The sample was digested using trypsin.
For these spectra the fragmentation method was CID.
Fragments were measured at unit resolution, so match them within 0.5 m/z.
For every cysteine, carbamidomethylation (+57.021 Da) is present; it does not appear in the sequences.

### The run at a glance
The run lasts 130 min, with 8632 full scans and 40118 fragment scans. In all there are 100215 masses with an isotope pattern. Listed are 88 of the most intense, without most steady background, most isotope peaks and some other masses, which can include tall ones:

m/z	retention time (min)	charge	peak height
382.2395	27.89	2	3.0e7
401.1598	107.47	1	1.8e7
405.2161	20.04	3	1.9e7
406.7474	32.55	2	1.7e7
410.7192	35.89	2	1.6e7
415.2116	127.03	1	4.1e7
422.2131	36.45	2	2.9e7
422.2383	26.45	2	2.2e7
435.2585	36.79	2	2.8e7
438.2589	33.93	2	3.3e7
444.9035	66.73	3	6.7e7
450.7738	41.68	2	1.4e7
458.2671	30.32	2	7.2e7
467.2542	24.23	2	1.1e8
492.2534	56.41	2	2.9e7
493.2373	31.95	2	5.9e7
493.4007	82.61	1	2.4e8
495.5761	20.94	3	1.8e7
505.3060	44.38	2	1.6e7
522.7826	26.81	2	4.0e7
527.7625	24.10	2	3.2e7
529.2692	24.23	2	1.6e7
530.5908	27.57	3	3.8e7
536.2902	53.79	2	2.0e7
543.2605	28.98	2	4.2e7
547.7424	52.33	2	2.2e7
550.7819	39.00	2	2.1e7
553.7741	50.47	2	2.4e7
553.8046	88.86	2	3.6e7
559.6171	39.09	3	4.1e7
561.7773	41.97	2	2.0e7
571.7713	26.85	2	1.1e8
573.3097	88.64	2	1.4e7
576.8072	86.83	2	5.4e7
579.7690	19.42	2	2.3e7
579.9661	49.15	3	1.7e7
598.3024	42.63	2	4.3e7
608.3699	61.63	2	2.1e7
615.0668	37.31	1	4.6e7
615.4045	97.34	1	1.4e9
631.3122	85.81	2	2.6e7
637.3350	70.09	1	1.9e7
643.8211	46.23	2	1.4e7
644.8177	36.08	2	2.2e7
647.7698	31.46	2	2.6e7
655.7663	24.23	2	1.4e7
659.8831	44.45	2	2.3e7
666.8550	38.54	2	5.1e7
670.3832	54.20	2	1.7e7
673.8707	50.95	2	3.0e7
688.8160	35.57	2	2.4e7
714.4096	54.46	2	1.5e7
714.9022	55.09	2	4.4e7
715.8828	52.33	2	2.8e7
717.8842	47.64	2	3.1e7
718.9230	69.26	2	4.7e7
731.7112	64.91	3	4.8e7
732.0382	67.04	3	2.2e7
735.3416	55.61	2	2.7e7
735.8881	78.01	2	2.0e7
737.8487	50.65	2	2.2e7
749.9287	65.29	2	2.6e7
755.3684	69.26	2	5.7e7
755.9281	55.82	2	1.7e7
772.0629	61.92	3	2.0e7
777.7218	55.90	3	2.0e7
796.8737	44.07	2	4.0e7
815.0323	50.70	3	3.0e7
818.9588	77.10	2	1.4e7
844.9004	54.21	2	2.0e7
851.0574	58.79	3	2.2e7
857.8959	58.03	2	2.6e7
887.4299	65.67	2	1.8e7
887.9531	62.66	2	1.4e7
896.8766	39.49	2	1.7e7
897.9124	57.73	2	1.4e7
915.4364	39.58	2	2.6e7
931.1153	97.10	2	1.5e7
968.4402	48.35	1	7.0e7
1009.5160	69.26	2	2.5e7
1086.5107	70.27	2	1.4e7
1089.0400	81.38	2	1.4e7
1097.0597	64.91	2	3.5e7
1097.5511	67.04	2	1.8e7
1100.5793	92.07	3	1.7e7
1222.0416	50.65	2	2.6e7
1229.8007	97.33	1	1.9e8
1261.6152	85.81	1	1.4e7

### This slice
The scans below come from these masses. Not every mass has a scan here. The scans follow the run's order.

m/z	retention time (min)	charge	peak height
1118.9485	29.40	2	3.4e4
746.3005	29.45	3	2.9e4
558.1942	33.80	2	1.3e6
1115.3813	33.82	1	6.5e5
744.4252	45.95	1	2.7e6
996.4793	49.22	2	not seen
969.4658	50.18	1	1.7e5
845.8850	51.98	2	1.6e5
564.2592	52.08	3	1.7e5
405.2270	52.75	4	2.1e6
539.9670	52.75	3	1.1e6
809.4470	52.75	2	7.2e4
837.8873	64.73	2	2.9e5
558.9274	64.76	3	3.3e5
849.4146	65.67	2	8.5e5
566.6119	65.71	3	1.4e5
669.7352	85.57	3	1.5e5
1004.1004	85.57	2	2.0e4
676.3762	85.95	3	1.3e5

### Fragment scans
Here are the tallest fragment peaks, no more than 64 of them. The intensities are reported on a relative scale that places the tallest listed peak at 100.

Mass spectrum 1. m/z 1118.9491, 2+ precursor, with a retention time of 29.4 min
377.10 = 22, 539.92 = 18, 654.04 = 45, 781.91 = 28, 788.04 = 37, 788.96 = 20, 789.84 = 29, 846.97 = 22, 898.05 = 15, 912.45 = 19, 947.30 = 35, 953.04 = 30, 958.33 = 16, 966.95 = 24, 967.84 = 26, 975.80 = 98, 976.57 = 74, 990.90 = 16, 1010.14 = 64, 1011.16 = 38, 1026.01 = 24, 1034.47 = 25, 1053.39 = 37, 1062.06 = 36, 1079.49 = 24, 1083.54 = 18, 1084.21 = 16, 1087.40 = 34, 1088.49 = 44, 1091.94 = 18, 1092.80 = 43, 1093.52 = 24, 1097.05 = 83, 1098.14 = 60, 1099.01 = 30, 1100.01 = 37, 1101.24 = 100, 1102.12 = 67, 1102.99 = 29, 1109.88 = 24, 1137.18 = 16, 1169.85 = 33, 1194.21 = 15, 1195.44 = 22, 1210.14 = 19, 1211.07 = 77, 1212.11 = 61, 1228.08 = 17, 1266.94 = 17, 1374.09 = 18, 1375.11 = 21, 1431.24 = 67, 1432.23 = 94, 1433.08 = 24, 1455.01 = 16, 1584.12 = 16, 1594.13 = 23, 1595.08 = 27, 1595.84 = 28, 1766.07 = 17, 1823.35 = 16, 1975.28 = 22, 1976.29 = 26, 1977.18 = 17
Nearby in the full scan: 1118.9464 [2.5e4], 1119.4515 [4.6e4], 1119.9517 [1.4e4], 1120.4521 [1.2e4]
Peak labels: {"y3": 377.10, "y4": 539.92, "y5": 654.04, "y6": 781.91, "b10-H2O": 788.04, "y18^2": 947.30, "y8": 953.04, "y19^2": 975.80, "y9": 1010.14, "y9 13C": 1011.16, "b12": 1026.01, "y21^2": 1062.06, "y10": 1097.05, "y10 13C": 1098.14, "precursor-H2O^2": 1109.88, "y11-NH3": 1194.21, "b14-NH3": 1210.14, "y11": 1211.07, "y11 13C": 1212.11, "y12": 1374.09, "y13": 1431.24, "b21": 1975.28, "b21 13C": 1976.29}
Best hit: GGGDGAGGNYGYNSGGNQNYDSR
Confidence in the match: 0.99

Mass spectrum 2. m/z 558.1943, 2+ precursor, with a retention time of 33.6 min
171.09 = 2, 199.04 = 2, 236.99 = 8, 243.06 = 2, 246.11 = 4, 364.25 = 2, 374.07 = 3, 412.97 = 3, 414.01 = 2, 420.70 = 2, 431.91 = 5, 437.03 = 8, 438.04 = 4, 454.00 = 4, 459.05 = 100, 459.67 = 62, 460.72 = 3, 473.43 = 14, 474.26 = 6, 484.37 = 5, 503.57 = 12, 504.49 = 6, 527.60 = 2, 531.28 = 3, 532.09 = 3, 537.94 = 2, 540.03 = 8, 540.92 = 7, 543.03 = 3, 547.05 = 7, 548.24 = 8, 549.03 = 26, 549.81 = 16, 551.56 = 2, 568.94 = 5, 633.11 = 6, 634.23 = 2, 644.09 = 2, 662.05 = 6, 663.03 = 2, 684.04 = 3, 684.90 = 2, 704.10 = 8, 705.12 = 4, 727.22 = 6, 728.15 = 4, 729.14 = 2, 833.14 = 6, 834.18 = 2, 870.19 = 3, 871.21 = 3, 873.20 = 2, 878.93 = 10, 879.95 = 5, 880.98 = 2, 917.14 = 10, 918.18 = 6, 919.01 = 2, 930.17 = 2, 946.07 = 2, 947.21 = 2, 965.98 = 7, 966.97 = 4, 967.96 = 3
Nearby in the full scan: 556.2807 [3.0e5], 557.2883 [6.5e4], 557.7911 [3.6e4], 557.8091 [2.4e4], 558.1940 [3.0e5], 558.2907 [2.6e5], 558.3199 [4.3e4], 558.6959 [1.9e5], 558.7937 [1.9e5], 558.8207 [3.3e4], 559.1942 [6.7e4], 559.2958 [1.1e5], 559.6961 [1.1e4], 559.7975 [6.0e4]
Peak labels: {"y2": 236.99, "b4": 431.91, "y4": 454.00, "b5": 547.05, "precursor-H2O^2": 549.03, "y5": 568.94, "b6-H2O": 644.09, "b6": 662.05, "b6 13C": 663.03, "y6": 684.04, "y6 13C": 684.90, "b8": 878.93, "b8 13C": 879.95}
Best hit: CGTLDDGCSM
Confidence in the match: 0.98

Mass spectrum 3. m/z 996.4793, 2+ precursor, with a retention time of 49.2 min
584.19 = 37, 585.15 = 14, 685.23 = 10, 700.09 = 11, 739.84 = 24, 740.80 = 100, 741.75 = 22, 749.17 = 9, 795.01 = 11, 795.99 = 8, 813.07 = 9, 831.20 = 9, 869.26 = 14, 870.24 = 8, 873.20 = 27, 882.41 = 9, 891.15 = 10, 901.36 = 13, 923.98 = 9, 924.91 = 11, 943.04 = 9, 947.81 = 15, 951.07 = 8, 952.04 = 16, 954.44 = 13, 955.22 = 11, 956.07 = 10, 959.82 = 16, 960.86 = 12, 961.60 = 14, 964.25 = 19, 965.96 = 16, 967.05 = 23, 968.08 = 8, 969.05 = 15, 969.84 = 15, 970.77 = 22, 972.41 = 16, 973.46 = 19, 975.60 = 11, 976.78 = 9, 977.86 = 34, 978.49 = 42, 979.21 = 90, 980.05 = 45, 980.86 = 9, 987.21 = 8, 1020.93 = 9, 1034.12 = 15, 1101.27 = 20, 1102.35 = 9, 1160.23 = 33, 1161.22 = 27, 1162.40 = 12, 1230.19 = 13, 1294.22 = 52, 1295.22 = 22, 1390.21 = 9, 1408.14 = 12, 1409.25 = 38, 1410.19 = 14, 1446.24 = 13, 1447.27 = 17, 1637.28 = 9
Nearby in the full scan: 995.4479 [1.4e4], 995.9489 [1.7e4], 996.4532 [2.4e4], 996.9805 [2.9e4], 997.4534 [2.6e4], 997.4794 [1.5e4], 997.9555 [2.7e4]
Peak labels: {"y5": 584.19, "y5 13C": 585.15, "y6": 685.23}
Best hit: LM[Oxidation]ATISEEGDDETPLQVK
Confidence in the match: 0.90

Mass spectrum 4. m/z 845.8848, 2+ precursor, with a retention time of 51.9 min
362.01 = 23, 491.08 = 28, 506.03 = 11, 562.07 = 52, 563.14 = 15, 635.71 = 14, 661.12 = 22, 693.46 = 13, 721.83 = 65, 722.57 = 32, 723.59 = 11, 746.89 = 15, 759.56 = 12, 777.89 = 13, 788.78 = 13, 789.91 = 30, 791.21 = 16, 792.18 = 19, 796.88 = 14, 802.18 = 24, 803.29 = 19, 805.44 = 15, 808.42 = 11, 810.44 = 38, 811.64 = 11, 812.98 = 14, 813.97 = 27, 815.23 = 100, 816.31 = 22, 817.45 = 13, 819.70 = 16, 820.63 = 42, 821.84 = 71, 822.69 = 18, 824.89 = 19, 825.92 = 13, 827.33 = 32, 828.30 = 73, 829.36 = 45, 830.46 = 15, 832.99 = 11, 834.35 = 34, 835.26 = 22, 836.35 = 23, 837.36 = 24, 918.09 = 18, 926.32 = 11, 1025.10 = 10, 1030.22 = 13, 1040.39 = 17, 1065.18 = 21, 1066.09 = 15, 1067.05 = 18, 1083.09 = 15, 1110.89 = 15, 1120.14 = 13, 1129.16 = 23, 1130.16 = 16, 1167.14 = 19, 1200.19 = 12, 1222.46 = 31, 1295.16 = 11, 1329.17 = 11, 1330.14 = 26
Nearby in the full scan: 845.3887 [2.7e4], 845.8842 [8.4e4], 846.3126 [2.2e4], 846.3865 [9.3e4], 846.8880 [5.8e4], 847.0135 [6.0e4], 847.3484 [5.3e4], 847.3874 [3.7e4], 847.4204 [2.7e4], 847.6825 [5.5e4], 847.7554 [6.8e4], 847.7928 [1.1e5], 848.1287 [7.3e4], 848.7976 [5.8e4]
Peak labels: {"y3": 362.01, "y4": 491.08, "y5": 562.07, "y5 13C": 563.14, "y6": 661.12, "y12^2": 721.83, "b8": 1030.22, "y9": 1065.18, "y9 13C": 1066.09, "b9": 1129.16, "b9 13C": 1130.16, "b10": 1200.19}
Best hit: TFM[Oxidation]ETFQEVAESQK
Confidence in the match: 0.99

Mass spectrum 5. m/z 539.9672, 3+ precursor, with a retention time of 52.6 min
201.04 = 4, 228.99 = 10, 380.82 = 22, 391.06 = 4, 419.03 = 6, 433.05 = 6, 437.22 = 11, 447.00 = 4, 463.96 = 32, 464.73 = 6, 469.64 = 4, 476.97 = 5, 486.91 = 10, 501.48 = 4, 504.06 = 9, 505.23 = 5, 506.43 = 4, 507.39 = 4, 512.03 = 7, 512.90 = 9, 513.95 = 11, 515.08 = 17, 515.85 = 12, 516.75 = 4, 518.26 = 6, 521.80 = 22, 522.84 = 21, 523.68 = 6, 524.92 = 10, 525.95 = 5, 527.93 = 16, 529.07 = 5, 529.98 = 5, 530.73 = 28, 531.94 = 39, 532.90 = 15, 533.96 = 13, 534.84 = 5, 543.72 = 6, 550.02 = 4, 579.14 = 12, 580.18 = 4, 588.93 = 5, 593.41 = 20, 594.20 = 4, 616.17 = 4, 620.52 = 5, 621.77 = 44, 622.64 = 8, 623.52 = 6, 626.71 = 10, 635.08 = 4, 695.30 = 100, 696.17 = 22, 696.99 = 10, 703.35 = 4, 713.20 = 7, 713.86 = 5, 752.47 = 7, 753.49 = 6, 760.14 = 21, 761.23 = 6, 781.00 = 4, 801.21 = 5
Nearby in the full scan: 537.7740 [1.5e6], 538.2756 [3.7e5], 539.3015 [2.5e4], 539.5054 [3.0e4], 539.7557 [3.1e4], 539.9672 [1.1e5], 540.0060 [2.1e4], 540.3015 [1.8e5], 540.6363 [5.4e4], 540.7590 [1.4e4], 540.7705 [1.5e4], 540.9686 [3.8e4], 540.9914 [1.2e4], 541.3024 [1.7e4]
Peak labels: {"b2": 228.99, "y6^2": 380.82, "b4": 433.05, "y7^2": 437.22, "y13^3": 463.96, "y8^2": 486.91, "a5": 504.06, "y9^2": 515.08, "b5": 531.94, "b5 13C": 532.90, "y10^2": 543.72, "y4": 550.02, "y11^2": 593.41, "y12^2": 621.77, "y13^2": 695.30, "y6": 760.14, "y6 13C": 761.23}
Best hit: LDFGVGGVIPIHTHR
Confidence in the match: 0.99

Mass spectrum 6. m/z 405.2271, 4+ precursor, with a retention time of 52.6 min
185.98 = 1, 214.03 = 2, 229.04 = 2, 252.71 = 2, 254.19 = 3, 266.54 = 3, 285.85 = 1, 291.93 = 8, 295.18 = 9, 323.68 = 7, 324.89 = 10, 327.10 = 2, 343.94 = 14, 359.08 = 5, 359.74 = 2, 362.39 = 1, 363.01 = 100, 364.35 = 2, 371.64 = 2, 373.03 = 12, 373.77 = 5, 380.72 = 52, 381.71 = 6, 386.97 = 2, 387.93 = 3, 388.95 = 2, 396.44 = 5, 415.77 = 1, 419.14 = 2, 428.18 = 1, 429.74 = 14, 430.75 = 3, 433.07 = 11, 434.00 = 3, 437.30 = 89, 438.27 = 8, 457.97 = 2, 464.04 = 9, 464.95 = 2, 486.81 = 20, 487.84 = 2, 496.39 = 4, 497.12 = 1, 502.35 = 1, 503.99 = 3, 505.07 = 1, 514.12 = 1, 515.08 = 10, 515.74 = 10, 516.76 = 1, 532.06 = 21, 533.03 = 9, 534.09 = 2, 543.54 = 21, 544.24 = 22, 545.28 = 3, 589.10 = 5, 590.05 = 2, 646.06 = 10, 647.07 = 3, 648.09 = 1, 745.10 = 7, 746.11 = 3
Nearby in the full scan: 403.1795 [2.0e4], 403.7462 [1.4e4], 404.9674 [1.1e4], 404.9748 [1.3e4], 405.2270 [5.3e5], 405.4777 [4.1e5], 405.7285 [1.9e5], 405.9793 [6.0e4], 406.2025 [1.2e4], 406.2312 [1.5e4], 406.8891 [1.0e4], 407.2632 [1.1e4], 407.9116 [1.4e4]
The same neutral mass as scan 5, at another charge and at about the same time. Shared peaks include scan 5's b4, b5, y6^2, y7^2, y8^2 and y13^3.
Peak labels: {"b6^2": 295.18, "b7^2": 323.68, "y8^3": 324.89, "y9^3": 343.94, "y10^3": 363.01, "b8^2": 373.03, "y6^2": 380.72, "b9^2": 429.74, "b4": 433.07, "b4 13C": 434.00, "y7^2": 437.30, "y13^3": 464.04, "y8^2": 486.81, "y9^2": 515.74, "b5": 532.06, "y10^2": 544.24, "b6": 589.10, "b6 13C": 590.05, "b7": 646.06, "b7 13C": 647.07, "b8": 745.10, "b8 13C": 746.11}
Best hit: LDFGVGGVIPIHTHR
Confidence in the match: 0.99

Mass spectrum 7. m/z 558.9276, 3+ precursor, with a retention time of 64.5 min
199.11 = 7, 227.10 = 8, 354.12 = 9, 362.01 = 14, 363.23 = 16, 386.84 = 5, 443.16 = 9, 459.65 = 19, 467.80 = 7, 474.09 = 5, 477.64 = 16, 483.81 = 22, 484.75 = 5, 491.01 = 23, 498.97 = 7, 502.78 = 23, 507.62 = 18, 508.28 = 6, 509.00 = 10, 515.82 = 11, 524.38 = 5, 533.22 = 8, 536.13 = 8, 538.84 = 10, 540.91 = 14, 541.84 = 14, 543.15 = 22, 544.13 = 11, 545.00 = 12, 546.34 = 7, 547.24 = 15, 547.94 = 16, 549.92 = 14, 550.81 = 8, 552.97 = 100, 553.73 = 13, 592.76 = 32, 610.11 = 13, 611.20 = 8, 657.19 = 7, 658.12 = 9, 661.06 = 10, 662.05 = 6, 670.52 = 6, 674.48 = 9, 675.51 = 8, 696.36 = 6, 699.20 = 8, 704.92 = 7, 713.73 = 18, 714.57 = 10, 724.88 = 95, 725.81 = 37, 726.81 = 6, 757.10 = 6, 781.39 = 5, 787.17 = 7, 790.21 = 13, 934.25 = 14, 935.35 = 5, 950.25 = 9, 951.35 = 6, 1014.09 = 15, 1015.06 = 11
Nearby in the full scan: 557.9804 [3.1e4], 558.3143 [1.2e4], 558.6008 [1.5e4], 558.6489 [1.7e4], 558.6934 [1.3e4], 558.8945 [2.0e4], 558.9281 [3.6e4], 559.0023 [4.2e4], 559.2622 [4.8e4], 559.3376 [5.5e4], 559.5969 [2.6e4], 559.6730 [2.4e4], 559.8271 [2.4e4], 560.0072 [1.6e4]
Compared with scan 4, this peptide measures about 15.99 Da lighter. Shared peaks include that scan's y3 and y6. Shifted by that mass, divided by the ion's charge: that scan's y12^2 to 713.73.
Peak labels: {"y3": 362.01, "b7^2": 443.16, "y8^2": 459.65, "y4-NH3": 474.09, "y4 or b4-H2O": 491.01, "b8^2": 507.62, "b4": 509.00, "y9^2": 533.22, "precursor-H2O^3": 552.97, "b10^2": 592.76, "b5": 610.11, "b11^2": 657.19, "y6": 661.06, "y6 13C": 662.05, "y12^2": 713.73, "b6": 757.10, "y13^2": 787.17, "y7": 790.21}
Best hit: TFMETFQEVAESQK
Confidence in the match: 0.99

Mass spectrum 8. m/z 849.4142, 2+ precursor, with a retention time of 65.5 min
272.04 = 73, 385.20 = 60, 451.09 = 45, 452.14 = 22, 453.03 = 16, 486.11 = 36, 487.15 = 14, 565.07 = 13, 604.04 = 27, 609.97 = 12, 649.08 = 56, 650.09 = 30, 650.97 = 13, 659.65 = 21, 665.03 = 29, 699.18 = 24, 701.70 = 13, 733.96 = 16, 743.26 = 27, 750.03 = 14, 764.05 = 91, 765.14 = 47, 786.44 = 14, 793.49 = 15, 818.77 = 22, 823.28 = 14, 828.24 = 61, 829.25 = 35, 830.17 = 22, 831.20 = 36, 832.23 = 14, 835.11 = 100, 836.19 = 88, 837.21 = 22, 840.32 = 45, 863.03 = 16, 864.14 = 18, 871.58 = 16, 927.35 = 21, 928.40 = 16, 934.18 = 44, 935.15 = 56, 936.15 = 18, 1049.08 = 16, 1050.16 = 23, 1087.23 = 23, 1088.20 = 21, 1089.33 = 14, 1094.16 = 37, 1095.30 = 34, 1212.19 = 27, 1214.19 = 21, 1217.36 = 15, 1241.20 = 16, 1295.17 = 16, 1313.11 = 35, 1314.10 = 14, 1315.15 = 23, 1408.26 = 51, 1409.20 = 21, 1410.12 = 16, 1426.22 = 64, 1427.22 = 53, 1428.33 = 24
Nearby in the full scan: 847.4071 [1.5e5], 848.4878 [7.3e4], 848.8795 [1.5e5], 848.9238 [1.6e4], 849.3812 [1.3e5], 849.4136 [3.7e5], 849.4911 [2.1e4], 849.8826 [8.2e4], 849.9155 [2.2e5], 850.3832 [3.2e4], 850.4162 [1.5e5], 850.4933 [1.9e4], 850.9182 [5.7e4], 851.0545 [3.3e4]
Peak labels: {"y2": 272.04, "y3": 385.20, "y4": 486.11, "y4 13C": 487.15, "b5": 604.04, "y5": 649.08, "y5 13C": 650.09, "y12^2": 743.26, "y6 or b6": 764.05, "y7": 835.11, "precursor-H2O^2": 840.32, "b7": 863.03, "y8 or b8": 934.18, "b9": 1049.08, "y9": 1094.16, "b10": 1212.19, "y10": 1241.20, "b11-H2O": 1295.17, "b11": 1313.11, "b11 13C": 1314.10, "b12": 1426.22, "b12 13C": 1427.22}
Best hit: IVEDFCVADYTLPR
Confidence in the match: 0.99

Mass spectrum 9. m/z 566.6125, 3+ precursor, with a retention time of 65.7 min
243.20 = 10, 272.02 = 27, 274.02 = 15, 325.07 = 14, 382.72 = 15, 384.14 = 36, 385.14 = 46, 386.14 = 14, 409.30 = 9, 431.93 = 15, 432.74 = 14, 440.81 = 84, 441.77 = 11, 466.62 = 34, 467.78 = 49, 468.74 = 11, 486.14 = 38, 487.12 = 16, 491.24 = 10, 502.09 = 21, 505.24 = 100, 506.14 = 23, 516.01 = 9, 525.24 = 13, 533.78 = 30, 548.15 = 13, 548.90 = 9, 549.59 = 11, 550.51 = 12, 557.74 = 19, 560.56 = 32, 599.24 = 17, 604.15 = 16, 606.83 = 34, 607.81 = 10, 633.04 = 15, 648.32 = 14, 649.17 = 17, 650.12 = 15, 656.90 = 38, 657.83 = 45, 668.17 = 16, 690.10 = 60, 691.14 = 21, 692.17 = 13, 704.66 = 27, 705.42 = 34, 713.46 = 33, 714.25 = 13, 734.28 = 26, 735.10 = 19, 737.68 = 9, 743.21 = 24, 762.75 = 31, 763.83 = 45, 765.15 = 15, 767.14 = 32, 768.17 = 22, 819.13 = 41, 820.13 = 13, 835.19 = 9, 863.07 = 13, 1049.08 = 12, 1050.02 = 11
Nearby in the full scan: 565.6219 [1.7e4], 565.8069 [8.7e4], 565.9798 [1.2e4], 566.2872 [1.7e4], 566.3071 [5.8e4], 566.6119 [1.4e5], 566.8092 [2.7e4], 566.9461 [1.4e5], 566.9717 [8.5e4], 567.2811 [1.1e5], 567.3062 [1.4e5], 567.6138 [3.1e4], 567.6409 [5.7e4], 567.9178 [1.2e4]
Same neutral mass as scan 8, in a different charge state and at about the same time. The peaks in common include scan 8's b5, y2, y3, y4, y5, y7 and y12^2.
Peak labels: {"y2": 272.02, "y6^2 or b6^2": 382.72, "y3": 385.14, "y3 13C": 386.14, "y8^2 or b8^2": 467.78, "y4": 486.14, "y4 13C": 487.12, "b9^2": 525.24, "y9^2": 548.15, "precursor-H2O^3": 560.56, "b5": 604.15, "b10^2": 606.83, "b11-H2O^2": 648.32, "y5": 649.17, "y12^2": 743.21, "b13^2": 762.75, "y7": 835.19}
Best hit: IVEDFCVADYTLPR
Confidence in the match: 0.99

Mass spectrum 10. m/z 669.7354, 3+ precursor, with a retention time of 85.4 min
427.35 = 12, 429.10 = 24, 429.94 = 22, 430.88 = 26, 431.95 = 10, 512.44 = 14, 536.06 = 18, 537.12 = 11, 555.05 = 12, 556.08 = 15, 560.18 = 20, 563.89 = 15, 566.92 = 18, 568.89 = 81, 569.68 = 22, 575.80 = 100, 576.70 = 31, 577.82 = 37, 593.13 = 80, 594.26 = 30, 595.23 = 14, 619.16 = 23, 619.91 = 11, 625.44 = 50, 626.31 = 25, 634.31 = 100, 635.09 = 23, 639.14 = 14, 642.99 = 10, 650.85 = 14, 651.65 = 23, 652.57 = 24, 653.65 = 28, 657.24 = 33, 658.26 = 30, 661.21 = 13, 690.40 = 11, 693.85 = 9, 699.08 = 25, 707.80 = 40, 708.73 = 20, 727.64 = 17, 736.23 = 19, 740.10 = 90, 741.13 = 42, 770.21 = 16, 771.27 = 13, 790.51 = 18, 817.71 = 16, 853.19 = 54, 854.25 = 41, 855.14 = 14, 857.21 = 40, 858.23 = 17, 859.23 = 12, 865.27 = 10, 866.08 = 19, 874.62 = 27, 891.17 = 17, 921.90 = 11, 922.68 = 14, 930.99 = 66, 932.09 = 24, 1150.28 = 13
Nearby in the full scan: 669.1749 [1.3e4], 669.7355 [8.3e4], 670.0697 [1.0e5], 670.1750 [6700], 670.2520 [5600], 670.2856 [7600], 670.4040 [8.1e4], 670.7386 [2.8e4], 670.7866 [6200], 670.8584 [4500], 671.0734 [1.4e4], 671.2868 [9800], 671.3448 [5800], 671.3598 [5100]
Peak labels: {"b8^2 or a4": 429.10, "y4": 536.06, "b5": 556.08, "y10^2": 575.80, "b11^2": 577.82, "y5": 593.13, "y5 13C": 594.26, "y11^2": 619.16, "b12^2": 634.31, "b6-H2O": 639.14, "b6": 657.24, "b13^2": 707.80, "b14^2": 736.23, "y6": 740.10, "y6 13C": 741.13, "b7": 770.21, "b15^2": 817.71, "y7": 853.19, "b8": 857.21, "b8 13C": 858.23, "b17^2": 930.99, "y10": 1150.28}
Best hit: KITNVTLSPSIIFGYLLK
Confidence in the match: 0.99

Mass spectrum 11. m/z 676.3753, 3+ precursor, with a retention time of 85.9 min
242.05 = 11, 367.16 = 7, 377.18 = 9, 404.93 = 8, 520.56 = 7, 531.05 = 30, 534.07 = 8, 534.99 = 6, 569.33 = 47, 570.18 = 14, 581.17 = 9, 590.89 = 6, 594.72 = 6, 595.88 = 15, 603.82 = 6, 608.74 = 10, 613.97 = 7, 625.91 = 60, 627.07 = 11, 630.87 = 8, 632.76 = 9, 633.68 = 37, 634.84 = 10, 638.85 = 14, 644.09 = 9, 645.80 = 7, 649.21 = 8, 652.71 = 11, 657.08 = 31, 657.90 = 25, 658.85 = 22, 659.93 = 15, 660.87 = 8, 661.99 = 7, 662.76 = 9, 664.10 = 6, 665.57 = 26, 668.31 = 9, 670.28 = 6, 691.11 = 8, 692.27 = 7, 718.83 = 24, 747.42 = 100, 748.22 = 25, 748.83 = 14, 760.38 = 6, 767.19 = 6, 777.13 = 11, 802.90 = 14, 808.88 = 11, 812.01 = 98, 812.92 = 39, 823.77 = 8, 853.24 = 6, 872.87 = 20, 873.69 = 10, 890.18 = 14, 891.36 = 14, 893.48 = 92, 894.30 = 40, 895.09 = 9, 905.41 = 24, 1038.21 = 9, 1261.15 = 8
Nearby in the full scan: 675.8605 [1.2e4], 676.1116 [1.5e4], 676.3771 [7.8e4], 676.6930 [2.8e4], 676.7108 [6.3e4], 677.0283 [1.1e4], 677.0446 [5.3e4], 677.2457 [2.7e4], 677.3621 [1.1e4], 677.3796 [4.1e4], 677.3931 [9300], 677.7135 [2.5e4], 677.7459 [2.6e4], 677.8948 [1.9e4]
Peak labels: {"b3 or y2-H2O": 242.05, "a4": 377.18, "b5": 534.07, "y10^2": 569.33, "y11^2": 625.91, "y16^3": 633.68, "y12^2": 718.83, "y13^2": 747.42, "y14^2": 812.01, "y15^2": 893.48}
Best hit: AGLYEGWLPHLFVGNLLK
Confidence in the match: 0.90

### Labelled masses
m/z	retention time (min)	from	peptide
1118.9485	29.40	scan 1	GGGDGAGGNYGYNSGGNQNYDSR
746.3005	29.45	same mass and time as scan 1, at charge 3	GGGDGAGGNYGYNSGGNQNYDSR
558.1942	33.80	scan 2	CGTLDDGCSM
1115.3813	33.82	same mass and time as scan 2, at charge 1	CGTLDDGCSM
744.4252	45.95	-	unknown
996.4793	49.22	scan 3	LM[Oxidation]ATISEEGDDETPLQVK
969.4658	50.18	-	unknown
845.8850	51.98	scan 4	TFM[Oxidation]ETFQEVAESQK
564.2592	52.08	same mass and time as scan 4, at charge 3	TFM[Oxidation]ETFQEVAESQK
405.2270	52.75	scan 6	LDFGVGGVIPIHTHR
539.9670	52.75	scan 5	LDFGVGGVIPIHTHR
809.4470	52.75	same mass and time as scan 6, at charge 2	LDFGVGGVIPIHTHR
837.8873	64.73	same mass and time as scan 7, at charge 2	TFMETFQEVAESQK
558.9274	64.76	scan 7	TFMETFQEVAESQK
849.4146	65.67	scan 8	IVEDFCVADYTLPR
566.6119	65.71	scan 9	IVEDFCVADYTLPR
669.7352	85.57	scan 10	KITNVTLSPSIIFGYLLK
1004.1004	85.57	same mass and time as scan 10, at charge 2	KITNVTLSPSIIFGYLLK
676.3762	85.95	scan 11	AGLYEGWLPHLFVGNLLK